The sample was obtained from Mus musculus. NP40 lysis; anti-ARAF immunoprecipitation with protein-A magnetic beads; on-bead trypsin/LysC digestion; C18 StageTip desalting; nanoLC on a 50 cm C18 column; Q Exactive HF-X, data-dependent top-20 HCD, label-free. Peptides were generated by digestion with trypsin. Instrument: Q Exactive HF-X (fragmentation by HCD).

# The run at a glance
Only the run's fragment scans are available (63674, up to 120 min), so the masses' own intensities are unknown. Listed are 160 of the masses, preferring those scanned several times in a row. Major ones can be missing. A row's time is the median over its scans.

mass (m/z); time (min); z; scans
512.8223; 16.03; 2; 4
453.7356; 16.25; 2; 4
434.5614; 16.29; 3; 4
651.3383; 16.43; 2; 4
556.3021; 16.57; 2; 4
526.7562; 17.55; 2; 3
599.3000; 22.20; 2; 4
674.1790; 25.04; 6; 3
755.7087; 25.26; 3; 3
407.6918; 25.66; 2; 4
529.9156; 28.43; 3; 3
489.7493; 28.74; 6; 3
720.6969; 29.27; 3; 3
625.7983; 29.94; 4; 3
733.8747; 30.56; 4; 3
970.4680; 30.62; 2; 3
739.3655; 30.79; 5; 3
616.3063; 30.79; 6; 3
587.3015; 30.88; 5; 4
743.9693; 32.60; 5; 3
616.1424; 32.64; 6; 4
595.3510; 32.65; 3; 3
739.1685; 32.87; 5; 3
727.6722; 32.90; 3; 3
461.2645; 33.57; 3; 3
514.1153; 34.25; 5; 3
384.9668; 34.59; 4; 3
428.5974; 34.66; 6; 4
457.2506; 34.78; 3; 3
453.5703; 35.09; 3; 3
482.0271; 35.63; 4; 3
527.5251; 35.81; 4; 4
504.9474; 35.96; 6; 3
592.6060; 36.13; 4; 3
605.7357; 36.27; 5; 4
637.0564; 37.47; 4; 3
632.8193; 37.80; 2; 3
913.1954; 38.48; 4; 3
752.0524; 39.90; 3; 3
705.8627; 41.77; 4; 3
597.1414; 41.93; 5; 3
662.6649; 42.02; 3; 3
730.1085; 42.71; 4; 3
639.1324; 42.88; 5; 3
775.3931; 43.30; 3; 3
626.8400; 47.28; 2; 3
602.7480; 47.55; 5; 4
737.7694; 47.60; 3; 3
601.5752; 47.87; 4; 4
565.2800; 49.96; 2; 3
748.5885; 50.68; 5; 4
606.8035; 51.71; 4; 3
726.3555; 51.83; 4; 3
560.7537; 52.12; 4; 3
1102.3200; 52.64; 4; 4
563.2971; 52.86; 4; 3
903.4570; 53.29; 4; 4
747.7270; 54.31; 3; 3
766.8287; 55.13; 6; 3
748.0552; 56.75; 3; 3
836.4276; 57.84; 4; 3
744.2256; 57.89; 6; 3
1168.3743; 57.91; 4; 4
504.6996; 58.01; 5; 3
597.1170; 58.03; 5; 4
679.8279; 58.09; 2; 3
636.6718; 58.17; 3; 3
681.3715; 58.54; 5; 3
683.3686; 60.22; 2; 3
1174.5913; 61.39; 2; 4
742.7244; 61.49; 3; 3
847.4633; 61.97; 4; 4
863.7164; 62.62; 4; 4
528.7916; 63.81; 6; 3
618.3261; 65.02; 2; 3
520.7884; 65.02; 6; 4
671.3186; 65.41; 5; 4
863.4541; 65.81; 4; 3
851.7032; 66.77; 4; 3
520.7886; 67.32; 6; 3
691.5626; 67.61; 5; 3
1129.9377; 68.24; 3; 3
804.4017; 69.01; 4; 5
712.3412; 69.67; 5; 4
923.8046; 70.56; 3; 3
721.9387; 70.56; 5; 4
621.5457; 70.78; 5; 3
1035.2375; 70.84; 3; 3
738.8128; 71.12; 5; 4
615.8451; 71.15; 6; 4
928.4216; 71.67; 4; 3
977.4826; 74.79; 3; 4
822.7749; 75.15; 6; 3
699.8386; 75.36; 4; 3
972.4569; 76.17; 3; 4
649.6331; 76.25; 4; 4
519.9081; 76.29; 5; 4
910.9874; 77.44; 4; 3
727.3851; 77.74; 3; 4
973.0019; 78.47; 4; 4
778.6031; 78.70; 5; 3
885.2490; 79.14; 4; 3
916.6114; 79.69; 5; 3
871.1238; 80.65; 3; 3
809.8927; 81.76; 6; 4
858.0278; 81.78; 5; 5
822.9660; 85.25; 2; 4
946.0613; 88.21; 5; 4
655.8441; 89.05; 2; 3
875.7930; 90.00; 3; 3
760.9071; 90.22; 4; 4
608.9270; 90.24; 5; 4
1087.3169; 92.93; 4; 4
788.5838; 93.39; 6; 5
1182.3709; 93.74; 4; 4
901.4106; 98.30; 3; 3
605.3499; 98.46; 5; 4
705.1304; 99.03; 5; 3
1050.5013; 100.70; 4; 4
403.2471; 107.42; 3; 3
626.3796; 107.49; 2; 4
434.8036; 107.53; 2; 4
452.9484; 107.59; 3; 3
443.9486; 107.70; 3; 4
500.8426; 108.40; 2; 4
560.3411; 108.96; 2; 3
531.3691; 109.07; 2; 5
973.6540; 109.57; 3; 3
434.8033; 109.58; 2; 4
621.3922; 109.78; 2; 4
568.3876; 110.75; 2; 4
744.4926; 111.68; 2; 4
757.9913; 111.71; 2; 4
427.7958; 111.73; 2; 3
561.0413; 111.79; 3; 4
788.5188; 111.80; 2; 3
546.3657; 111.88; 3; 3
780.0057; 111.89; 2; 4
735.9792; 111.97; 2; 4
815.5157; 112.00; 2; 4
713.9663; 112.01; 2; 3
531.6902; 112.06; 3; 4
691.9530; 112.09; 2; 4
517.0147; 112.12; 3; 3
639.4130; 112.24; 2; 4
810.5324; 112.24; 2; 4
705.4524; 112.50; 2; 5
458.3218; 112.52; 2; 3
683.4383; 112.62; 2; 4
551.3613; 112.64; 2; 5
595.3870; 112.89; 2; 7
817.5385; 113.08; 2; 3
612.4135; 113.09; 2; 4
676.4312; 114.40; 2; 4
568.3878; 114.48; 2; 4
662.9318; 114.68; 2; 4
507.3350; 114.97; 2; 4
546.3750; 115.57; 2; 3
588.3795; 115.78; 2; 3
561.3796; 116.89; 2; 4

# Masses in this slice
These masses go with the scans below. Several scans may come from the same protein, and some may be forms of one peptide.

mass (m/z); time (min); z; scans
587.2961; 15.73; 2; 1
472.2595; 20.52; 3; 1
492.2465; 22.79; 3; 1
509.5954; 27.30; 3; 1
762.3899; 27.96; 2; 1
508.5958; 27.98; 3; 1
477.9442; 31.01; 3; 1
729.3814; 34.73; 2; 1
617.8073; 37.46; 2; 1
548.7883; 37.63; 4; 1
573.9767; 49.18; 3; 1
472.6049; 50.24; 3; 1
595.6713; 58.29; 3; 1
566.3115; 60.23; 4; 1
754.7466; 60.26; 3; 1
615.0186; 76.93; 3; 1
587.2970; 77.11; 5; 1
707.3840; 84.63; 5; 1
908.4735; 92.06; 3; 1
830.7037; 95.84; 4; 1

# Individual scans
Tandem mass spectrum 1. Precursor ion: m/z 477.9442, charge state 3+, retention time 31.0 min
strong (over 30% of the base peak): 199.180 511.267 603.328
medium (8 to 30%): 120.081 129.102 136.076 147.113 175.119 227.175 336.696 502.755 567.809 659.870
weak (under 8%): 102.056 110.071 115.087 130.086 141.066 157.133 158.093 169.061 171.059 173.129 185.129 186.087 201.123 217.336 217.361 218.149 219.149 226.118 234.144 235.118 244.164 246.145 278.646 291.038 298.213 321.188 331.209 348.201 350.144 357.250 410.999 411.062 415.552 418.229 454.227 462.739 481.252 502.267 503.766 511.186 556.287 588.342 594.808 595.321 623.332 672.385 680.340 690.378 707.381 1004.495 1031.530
Best candidate: IIALPHDNRQVR [99%]
Fragment matches: imm H at 110.071; internal IA-CO at 157.133; y1-NH3 at 158.093; y1 at 175.119; internal IA at 185.129; a2 at 199.180; b2 at 227.175; internal PH at 235.118; b3 at 298.213; y5++ at 336.696; internal LPH at 348.201; internal PHD at 350.144; y7-NH3++ at 454.227; y7++ at 462.739; y8-H2O++ at 502.267; y8-NH3++ at 502.755; y8++ at 511.267; y9++ at 567.809; y10++ at 603.328; y11++ at 659.870; y5 at 672.385; y8-NH3 at 1004.495

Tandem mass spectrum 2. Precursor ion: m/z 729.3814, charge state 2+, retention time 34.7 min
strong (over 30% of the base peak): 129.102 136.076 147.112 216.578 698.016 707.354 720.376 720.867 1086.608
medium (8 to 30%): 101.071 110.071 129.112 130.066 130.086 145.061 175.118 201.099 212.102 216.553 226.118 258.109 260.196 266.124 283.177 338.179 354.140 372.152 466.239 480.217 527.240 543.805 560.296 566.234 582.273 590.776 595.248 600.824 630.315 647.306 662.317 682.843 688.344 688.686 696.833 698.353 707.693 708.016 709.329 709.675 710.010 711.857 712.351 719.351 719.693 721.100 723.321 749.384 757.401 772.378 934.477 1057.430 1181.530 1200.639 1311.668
Best candidate: QENPNMRLSQLK [90%]
Fragment matches: a1 at 101.071; y1-H2O at 129.102; imm R at 129.112; y1-NH3 at 130.086; y1 at 147.112; b2 at 258.109; y2 at 260.196; b3-H2O at 354.140; b3 at 372.152; b9-NH3++ at 527.240; y9++ at 543.805; b10-H2O++ at 590.776; y10++ at 600.824; prec-H2O++ at 720.376; prec-NH3++ at 720.867; y9 at 1086.608; b10-NH3 at 1181.530; y10 at 1200.639; b11 at 1311.668

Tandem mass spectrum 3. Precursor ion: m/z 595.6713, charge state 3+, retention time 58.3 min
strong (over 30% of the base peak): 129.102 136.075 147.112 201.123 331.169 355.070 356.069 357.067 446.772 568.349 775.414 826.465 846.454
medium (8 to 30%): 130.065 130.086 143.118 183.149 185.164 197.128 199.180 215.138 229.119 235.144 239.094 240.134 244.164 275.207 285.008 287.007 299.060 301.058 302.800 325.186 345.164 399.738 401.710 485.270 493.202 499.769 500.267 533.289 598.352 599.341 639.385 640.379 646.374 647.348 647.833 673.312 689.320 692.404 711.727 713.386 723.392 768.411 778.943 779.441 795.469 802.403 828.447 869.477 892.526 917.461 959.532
Best candidate: VELKENLIAELEEKK [99%]
Fragment matches: y1-H2O at 129.102; y1-NH3 at 130.086; y1 at 147.112; a2 at 201.123; b2 at 229.119; y2 at 275.207; internal LKEN at 485.270; internal ELKE at 500.267; y4 at 533.289; b5 at 599.341; y5 at 646.374; b6 at 713.386; y6 at 775.414; y13++ at 778.943; y13++ isotope at 779.441; b7 at 826.465; y7-H2O at 828.447; y7 at 846.454; y8 at 959.532

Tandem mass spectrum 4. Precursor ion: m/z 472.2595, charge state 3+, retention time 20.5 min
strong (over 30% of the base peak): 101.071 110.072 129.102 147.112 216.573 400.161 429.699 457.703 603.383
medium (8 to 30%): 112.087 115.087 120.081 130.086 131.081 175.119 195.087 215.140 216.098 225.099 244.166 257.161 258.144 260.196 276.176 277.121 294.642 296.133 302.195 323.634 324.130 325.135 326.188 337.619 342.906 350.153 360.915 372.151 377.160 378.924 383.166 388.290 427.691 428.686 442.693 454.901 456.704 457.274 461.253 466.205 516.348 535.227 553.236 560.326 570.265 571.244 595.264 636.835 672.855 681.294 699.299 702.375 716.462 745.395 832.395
Best candidate: ASHSTSQLSQKLK [99%]
Fragment matches: imm Q at 101.071; imm H at 110.072; y1-H2O at 129.102; y1-NH3 at 130.086; a2 at 131.081; y1 at 147.112; y2 at 260.196; b6-H2O++ at 277.121; b3 at 296.133; y5++ at 302.195; b7++ at 350.153; b4 at 383.166; y3 at 388.290; y8-H2O++ at 457.274; b5-H2O at 466.205; y4 at 516.348; b6-H2O at 553.236; y10++ at 560.326; b6 at 571.244; y5 at 603.383; b7-H2O at 681.294; b7 at 699.299; y6 at 716.462

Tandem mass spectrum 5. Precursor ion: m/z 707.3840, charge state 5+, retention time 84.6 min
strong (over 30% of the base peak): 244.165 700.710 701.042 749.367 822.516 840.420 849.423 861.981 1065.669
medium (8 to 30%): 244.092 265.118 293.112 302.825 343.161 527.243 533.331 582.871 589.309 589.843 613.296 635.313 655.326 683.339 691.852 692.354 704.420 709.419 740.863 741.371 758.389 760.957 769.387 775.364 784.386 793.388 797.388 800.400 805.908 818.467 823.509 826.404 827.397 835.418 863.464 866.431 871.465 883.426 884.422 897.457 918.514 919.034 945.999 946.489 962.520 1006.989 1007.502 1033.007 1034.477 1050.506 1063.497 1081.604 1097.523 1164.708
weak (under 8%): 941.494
Best candidate: none found

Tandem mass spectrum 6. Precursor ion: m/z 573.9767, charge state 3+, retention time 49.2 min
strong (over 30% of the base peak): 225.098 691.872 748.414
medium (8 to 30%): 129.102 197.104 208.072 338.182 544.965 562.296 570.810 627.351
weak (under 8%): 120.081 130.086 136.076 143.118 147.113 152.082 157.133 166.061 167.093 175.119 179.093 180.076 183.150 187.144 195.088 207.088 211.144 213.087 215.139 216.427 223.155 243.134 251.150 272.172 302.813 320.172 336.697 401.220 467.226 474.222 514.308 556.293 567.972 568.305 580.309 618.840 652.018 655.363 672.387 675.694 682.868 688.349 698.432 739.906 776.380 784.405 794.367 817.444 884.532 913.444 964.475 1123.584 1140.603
Best candidate: SHLELPLEENLNRR [99%]
Fragment matches: y1 at 175.119; internal LP-CO at 183.150; a2 at 197.104; b2-H2O at 207.088; internal LP at 211.144; internal LE-CO at 215.139; internal HL-CO at 223.155; b2 at 225.098; internal LE at 243.134; internal HL at 251.150; b3-H2O at 320.172; y5++ at 336.697; b3 at 338.182; y6++ at 401.220; b4 at 467.226; y13+++ at 544.965; b5-H2O at 562.296; prec-H2O+++ at 567.972; prec-NH3+++ at 568.305; y9++ at 570.810; b5 at 580.309; y10-NH3++ at 618.840; y10++ at 627.351; y5-NH3 at 655.363; y5 at 672.387; y11-H2O++ at 682.868; y11++ at 691.872; y12-NH3++ at 739.906; y12++ at 748.414; y6-NH3 at 784.405; y7-NH3 at 913.444; y9-NH3 at 1123.584; y9 at 1140.603

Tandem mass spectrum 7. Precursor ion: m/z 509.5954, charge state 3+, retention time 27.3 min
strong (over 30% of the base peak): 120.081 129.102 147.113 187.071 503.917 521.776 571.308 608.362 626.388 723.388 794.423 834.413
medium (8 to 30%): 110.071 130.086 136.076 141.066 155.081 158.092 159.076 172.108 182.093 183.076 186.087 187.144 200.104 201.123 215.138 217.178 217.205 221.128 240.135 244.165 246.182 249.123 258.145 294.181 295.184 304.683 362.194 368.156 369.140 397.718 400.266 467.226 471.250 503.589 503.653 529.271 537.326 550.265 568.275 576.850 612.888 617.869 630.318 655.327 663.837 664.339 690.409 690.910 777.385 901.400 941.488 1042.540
Best candidate: QAGEVTFADAHRPK [99%]
Fragment matches: imm H at 110.071; imm F at 120.081; y1-H2O at 129.102; y1-NH3 at 130.086; y1 at 147.113; internal GE-CO at 159.076; a2 at 172.108; b2-H2O at 182.093; b2-NH3 at 183.076; internal GE at 187.071; b2 at 200.104; internal VT at 201.123; internal TF-CO at 221.128; y2 at 244.165; internal TF at 249.123; y5++ at 304.683; y6++ at 362.194; b4-H2O at 368.156; b4-NH3 at 369.140; y7++ at 397.718; y3 at 400.266; b5-H2O at 467.226; y8++ at 471.250; prec-H2O+++ at 503.589; prec-NH3+++ at 503.917; y9++ at 521.776; y4 at 537.326; b6-H2O at 568.275; y10++ at 571.308; y5 at 608.362; y12++ at 664.339; y6 at 723.388; y7 at 794.423; b9-H2O at 901.400; y8 at 941.488; y9 at 1042.540

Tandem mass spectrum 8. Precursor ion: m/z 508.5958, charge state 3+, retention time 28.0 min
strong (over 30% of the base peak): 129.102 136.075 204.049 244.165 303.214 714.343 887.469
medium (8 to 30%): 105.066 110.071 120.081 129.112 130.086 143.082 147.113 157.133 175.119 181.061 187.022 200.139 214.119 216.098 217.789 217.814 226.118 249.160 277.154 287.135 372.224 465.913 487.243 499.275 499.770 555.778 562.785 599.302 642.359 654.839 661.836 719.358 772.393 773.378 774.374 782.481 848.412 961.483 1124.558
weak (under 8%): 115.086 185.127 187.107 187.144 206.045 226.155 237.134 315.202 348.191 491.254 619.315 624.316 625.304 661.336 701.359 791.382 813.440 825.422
Best candidate: SQAIYLESKDNQK [99%]
Fragment matches: y1-H2O at 129.102; y1-NH3 at 130.086; imm Y at 136.075; y1 at 147.113; b2 at 216.098; b3 at 287.135; internal AIY at 348.191; y9++ at 562.785; y10++ at 619.315; b11++ at 625.304; y11++ at 654.839; y6-H2O at 701.359; y6 at 719.358; y7 at 848.412; y8 at 961.483; y9 at 1124.558

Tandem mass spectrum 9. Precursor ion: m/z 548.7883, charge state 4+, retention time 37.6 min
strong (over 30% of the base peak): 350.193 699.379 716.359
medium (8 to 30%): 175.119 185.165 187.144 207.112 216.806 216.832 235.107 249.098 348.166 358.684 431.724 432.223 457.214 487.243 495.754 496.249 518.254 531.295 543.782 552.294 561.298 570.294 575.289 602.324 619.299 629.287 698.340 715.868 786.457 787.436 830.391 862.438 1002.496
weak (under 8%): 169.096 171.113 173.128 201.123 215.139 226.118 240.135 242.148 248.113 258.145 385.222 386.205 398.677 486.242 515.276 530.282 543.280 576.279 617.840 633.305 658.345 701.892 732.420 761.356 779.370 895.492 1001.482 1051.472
Best candidate: QHVIDGEKTIIQNPTDQQK [90%]
Fragment matches: b2-H2O at 248.113; b2-NH3 at 249.098; y2-NH3 at 258.145; b3-NH3 at 348.166; y6++ at 358.684; y3-NH3 at 386.205; b9-H2O++ at 495.754; b9-NH3++ at 496.249; y4 at 518.254; b10-H2O++ at 552.294; b10++ at 561.298; b5-H2O at 575.289; b5-NH3 at 576.279; b11++ at 617.840; y5 at 619.299; b6-NH3 at 633.305; y6-H2O at 698.340; y6 at 716.359; b7-H2O at 761.356; b7 at 779.370; y7 at 830.391

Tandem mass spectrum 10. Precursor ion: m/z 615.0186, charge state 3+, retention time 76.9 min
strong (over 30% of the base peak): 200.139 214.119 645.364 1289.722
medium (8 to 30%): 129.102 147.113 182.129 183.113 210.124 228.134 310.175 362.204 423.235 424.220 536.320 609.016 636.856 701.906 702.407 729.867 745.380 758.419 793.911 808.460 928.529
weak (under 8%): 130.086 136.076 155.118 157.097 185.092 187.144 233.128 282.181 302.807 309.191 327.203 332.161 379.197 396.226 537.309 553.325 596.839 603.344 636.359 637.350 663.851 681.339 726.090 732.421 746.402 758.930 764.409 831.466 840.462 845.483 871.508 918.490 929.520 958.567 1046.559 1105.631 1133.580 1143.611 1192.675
Best candidate: QVVNIPSFIVRLDSQK [99%]
Fragment matches: y1-H2O at 129.102; y1-NH3 at 130.086; y1 at 147.113; internal PS-CO at 157.097; internal PS at 185.092; a2 at 200.139; b2-H2O at 210.124; internal VN at 214.119; b2 at 228.134; b3-H2O at 309.191; b3-NH3 at 310.175; b3 at 327.203; internal PSF at 332.161; y3 at 362.204; b4-H2O at 423.235; b4-NH3 at 424.220; b5-H2O at 536.320; b5-NH3 at 537.309; y9++ at 553.325; y10++ at 596.839; prec-H2O+++ at 609.016; y11-H2O++ at 636.359; y11-NH3++ at 636.856; y11++ at 645.364; y12++ at 701.906; y12++ isotope at 702.407; b13-H2O++ at 732.421; y13++ at 758.930; y14++ at 808.460; b15-NH3++ at 840.462; y7 at 845.483; y8 at 958.567; y9 at 1105.631; y10 at 1192.675; y11 at 1289.722

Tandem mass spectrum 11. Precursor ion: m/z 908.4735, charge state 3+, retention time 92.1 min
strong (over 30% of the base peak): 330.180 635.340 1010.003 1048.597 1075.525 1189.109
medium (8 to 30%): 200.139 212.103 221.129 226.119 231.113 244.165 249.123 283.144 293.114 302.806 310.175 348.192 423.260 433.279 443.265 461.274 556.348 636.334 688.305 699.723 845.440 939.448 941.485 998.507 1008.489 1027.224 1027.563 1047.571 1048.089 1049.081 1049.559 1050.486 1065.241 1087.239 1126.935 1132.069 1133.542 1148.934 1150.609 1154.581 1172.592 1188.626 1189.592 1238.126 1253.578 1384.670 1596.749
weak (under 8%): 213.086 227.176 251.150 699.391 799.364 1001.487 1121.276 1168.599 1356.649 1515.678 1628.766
Best candidate: FTVLLMPNGPMRITSGPFEPDLYK [90%]
Fragment matches: internal PN at 212.103; internal PD at 213.086; a2 at 221.129; internal LL at 227.176; b2-H2O at 231.113; b2 at 249.123; y2 at 310.175; b3-H2O at 330.180; b3 at 348.192; y3 at 423.260; a4 at 433.279; b4-H2O at 443.265; b4 at 461.274; b5-H2O at 556.348; y5 at 635.340; y18-NH3++ at 1001.487; y8 at 1008.489; y18++ at 1010.003; y19++ at 1075.525; y20++ at 1132.069; y21++ at 1188.626; y22++ at 1238.126

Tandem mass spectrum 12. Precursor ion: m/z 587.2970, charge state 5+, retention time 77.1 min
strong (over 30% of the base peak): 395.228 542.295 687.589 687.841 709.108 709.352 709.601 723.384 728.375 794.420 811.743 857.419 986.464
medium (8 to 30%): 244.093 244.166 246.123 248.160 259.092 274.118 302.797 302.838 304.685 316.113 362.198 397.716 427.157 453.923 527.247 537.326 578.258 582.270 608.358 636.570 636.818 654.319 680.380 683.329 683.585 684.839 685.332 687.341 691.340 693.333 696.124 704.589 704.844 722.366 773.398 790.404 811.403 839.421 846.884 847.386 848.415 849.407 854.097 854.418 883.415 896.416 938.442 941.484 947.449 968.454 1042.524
Compared with scan 7, the neutral mass is about 1405.68 Da heavier. Recurring here: that scan's y5, y5++, y6, y6++, y7, y7++, y8 and y9.
Best candidate: VSWQDLKDFMRQAGEVTFADAHRPK [90%]
Fragment matches: y2 at 244.166; y5++ at 304.685; y6++ at 362.198; y7++ at 397.716; y4 at 537.326; y5 at 608.358; y17+++ at 654.319; y13-NH3++ at 691.340; y6 at 723.384; y7 at 794.420; y21+++ at 811.403; y21+++ isotope at 811.743; b7-H2O at 839.421; y22+++ at 854.097; b15++ at 896.416; y8 at 941.484; y9 at 1042.524
Further peaks fit a co-eluting peptide: DAEEWFFTK, charge 2, m/z 586.77; its peaks: y2 at 248.160; b3 at 316.113; y3 at 395.228; y4 at 542.295; y5 at 728.375

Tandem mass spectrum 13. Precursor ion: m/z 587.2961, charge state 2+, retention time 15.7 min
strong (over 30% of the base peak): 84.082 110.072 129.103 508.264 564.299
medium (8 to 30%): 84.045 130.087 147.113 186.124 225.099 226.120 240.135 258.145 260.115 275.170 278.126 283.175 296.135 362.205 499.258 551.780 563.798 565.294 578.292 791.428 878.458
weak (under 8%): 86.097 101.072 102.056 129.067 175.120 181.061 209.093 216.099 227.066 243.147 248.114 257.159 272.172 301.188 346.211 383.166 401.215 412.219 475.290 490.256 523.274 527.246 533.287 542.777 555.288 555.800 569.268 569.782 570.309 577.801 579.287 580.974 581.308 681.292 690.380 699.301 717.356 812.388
Relative to scan 4, the neutral mass is about 241.18 Da lighter. The peaks in common include that scan's b3, b4, b7 and y1. Shifted by that mass: scan 4's y4 to 275.170 (y2 here), y5 to 362.205 (y3 here), y6 to 475.290 (y4 here).
Best candidate: ASHSTSQLSQK [99%]
Fragment matches: imm Q-NH3 at 84.045; imm K-NH3 at 84.082; imm L/I at 86.097; imm Q at 101.072; imm H at 110.072; y1-H2O at 129.103; y1-NH3 at 130.087; y1 at 147.113; internal SQ at 216.099; internal SH at 225.099; y2-H2O at 257.159; y2-NH3 at 258.145; y2 at 275.170; b3-H2O at 278.126; b3 at 296.135; y3 at 362.205; b4 at 383.166; y4 at 475.290; y9-H2O++ at 499.258; y9++ at 508.264; y10-H2O++ at 542.777; y10++ at 551.780; prec-H2O++ at 578.292; b7-H2O at 681.292; y6 at 690.380; b7 at 699.301; y7 at 791.428; b8 at 812.388; y8 at 878.458

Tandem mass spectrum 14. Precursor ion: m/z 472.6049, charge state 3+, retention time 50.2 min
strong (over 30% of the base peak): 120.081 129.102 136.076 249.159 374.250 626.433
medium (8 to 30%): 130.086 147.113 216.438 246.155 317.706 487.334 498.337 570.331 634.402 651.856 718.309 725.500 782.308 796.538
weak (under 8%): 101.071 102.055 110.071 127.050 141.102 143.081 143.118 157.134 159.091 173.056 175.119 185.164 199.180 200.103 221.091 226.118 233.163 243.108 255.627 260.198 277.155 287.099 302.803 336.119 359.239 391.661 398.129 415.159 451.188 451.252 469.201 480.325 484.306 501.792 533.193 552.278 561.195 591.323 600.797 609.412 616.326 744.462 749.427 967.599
Best candidate: IYGDGNAVPRILK [99%]
Fragment matches: y1-H2O at 129.102; y1-NH3 at 130.086; imm Y at 136.076; y1 at 147.113; internal GD at 173.056; internal YG at 221.091; internal GNA at 243.108; a2 at 249.159; y2 at 260.198; b2 at 277.155; internal DGN at 287.099; internal YGD at 336.119; internal PRIL at 480.325; y9++ at 484.306; y11++ at 570.331; y5-NH3 at 609.412; y5 at 626.433; y12++ at 651.856; y6 at 725.500; y7 at 796.538; y9 at 967.599
Further peaks fit a co-eluting peptide: SM[Oxidation]RFEDFLARK, charge 3, m/z 472.57; its peaks: y3 at 374.250; y4 at 487.334; y5 at 634.402; y6 at 749.427; b6 at 782.308

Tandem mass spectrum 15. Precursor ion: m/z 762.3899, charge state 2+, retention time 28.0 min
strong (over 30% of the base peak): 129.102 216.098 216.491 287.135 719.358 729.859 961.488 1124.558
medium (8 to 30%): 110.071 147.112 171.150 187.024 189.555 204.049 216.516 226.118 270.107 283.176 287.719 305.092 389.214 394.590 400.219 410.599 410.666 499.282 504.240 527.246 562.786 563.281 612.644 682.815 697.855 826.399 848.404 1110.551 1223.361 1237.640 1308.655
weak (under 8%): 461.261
The same neutral mass as scan 8, at another charge and at about the same time. Shared peaks include that scan's b2, b3, y1, y6, y7, y8, y9 and y9++.
Best candidate: SQAIYLESKDNQK [99%]
Fragment matches: y1-H2O at 129.102; y1 at 147.112; b2 at 216.098; b3-NH3 at 270.107; b3 at 287.135; y3 at 389.214; b4 at 400.219; y4 at 504.240; y9++ at 562.786; b5 at 563.281; y6 at 719.358; y7 at 848.404; y8 at 961.488; y9 at 1124.558; y10 at 1237.640

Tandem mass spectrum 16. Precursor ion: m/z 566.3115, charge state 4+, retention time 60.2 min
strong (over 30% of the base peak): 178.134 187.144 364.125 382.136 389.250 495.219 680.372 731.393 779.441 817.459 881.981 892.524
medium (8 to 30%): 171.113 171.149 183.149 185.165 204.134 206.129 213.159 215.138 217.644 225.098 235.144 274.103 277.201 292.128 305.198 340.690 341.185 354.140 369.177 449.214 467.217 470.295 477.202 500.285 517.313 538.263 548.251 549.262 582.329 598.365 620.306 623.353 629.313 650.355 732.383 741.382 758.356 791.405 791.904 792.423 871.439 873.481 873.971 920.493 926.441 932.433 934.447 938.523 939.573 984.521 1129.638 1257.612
Best candidate: IGDTIEFRGPNGLLVYQGKGK [99%]
Fragment matches: b2 at 171.113; y2 at 204.134; internal GDT at 274.103; y6++ at 340.690; b4-H2O at 369.177; y4 at 389.250; y5-NH3 at 500.285; y5 at 517.313; b12-H2O++ at 620.306; b6 at 629.313; y6 at 680.372; y7 at 779.441; y15++ at 817.459; y16++ at 881.981; y8 at 892.524; y17++ at 938.523; b12 at 1257.612

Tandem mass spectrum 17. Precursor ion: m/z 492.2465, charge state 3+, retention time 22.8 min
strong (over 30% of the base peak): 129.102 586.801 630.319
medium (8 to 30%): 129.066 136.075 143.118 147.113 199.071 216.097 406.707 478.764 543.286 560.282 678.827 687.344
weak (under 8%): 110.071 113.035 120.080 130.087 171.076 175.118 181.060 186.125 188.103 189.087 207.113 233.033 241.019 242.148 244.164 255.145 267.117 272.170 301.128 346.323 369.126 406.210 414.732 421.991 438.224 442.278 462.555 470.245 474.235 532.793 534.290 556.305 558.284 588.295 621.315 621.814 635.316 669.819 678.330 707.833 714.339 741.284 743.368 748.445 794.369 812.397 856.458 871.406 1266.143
Best candidate: TNSSEQERTGLPR [99%]
Fragment matches: y1 at 175.118; a2 at 188.103; b2-NH3 at 199.071; b2 at 216.097; y2-NH3 at 255.145; y2 at 272.170; y7++ at 414.732; y4 at 442.278; y8-NH3++ at 470.245; y8++ at 478.764; y9-H2O++ at 534.290; y9++ at 543.286; y10++ at 586.801; y11-H2O++ at 621.315; y11-NH3++ at 621.814; y11++ at 630.319; y12-H2O++ at 678.330; y12-NH3++ at 678.827; y12++ at 687.344

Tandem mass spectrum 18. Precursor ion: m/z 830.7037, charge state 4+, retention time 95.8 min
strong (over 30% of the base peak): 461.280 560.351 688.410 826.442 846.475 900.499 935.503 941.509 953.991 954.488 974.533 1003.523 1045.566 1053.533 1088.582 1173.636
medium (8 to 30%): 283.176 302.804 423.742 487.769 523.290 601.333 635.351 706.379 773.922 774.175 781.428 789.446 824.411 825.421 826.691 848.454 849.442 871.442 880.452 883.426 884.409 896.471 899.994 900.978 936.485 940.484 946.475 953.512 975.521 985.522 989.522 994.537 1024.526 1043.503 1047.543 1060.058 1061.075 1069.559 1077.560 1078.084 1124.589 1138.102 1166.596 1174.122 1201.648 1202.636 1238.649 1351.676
Best candidate: IDLGVHVDGFIANVAHTFVIGVAQGTQVTGRK [99%]
Fragment matches: y8++ at 423.742; y4 at 461.280; y9++ at 487.769; y10++ at 523.290; y5 at 560.351; y12++ at 601.333; b6 at 635.351; y6 at 688.410; y7 at 789.446; prec-NH3++++ at 826.442; prec-NH3++++ isotope at 826.691; y8 at 846.475; b8 at 849.442; b17-H2O++ at 871.442; b17++ at 880.452; y17++ at 899.994; y18++ at 935.503; y27+++ at 941.509; b18++ at 953.991; b18++ isotope at 954.488; y9 at 974.533; b19-H2O++ at 994.537; b19++ at 1003.523; y10 at 1045.566; b10 at 1053.533; b20++ at 1060.058; y31+++ at 1069.559; b21++ at 1088.582; b22++ at 1138.102; b11 at 1166.596; b23++ at 1173.636; y12 at 1201.648; b13 at 1351.676

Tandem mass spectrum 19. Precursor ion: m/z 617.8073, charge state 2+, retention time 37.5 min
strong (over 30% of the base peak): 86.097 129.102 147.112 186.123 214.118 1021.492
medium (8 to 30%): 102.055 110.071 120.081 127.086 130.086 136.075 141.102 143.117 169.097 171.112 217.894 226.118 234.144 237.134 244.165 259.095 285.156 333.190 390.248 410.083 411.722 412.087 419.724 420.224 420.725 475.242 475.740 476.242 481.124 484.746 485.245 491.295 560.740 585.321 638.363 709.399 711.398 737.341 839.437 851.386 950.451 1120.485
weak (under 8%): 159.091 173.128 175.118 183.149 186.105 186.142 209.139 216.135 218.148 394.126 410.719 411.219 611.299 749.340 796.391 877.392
Best candidate: NVAVNSSTEWK [99%]
Fragment matches: imm E at 102.055; y1-H2O at 129.102; y1-NH3 at 130.086; y1 at 147.112; imm W at 159.091; a2 at 186.123; b2 at 214.118; b3 at 285.156; y2 at 333.190; y6 at 737.341; y7 at 851.386; y8 at 950.451; y9 at 1021.492

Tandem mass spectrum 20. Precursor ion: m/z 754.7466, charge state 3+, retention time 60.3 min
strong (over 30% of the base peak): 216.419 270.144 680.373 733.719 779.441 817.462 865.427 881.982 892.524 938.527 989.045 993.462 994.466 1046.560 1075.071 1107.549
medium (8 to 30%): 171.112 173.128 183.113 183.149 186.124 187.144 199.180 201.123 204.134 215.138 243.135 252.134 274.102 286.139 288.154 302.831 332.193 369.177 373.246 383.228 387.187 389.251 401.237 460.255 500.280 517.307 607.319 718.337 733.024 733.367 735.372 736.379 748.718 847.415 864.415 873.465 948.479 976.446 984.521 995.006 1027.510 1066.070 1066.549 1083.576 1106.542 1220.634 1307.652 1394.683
The same neutral mass as scan 16, in a different charge state and at about the same time. Shared peaks include that scan's y4, y5, y6, y7, y8, y15++, y16++ and y17++.
Best candidate: IGDTIEFRGPNGLLVYQGKGK [99%]
Fragment matches: b2 at 171.112; y2-H2O at 186.124; internal TI-CO at 187.144; y2 at 204.134; internal TI at 215.138; internal IE at 243.135; internal GDT at 274.102; b3 at 286.139; b4-H2O at 369.177; b4 at 387.187; y4 at 389.251; y5 at 517.307; y6 at 680.373; y7 at 779.441; y15++ at 817.462; b16++ at 873.465; y16++ at 881.982; y8 at 892.524; y17++ at 938.527; y18++ at 989.045; y19++ at 1046.560; y20-H2O++ at 1066.070; y20-NH3++ at 1066.549; y20++ at 1075.071
Further peaks fit a co-eluting peptide: ISSLLEEQFQQGK, charge 2, m/z 753.89; its peaks: b2 at 201.123; b3 at 288.154; y3 at 332.193; b4 at 401.237; y5 at 607.319; y7 at 864.415; y8 at 993.462; y9 at 1106.542

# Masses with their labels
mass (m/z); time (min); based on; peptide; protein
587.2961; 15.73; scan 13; ASHSTSQLSQK; Wdr37
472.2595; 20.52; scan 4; ASHSTSQLSQKLK; Wdr37
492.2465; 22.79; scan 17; TNSSEQERTGLPR; Wdr37
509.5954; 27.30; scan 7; QAGEVTFADAHRPK; Srsf5
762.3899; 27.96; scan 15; SQAIYLESKDNQK; Suds3
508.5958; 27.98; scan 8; SQAIYLESKDNQK; Suds3
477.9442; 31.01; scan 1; IIALPHDNRQVR; Wdr37
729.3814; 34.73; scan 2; QENPNMRLSQLK; Ccdc124
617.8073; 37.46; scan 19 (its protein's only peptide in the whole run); NVAVNSSTEWK; Kansl1l (rests on one peptide)
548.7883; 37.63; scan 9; QHVIDGEKTIIQNPTDQQK; Pa2g4
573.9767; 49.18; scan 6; SHLELPLEENLNRR; Ccdc124
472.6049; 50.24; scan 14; IYGDGNAVPRILK; Gne
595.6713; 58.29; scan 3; VELKENLIAELEEKK; Suds3
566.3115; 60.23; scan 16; IGDTIEFRGPNGLLVYQGKGK; Cyb5r3
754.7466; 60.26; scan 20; IGDTIEFRGPNGLLVYQGKGK; Cyb5r3
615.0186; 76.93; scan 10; QVVNIPSFIVRLDSQK; Rps9
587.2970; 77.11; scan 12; VSWQDLKDFMRQAGEVTFADAHRPK; Srsf5
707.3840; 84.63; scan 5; unknown; -
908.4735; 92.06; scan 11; FTVLLMPNGPMRITSGPFEPDLYK; Pa2g4
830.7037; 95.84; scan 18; IDLGVHVDGFIANVAHTFVIGVAQGTQVTGRK; Pa2g4

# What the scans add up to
- Scans 1, 4, 13 and 17: 4 peptides of WD repeat-containing protein 37 (Wdr37, Q8CBE3). These scans cover residues 28-40, 111-123 and 424-435 of its 496 residues.
- Scans 2 and 6: 2 peptides of Coiled-coil domain-containing protein 124 (Ccdc124, Q9D8X2). These scans cover residues 117-130 and 180-191 of its 217 residues.
- Scans 3, 8 and 15: 2 peptides of Sin3 histone deacetylase corepressor complex component SDS3 (Suds3, Q8BR65). These scans cover residues 144-158 and 272-284 of its 328 residues.
- Scans 7 and 12: 2 peptides of Serine/arginine-rich splicing factor 5 (Srsf5, O35326). These scans cover residues 119-143 of its 269 residues.
- Scans 9, 11 and 18: 3 peptides of Proliferation-associated protein 2G4 (Pa2g4, P50580). These scans cover residues 108-139, 192-210 and 321-344 of its 394 residues.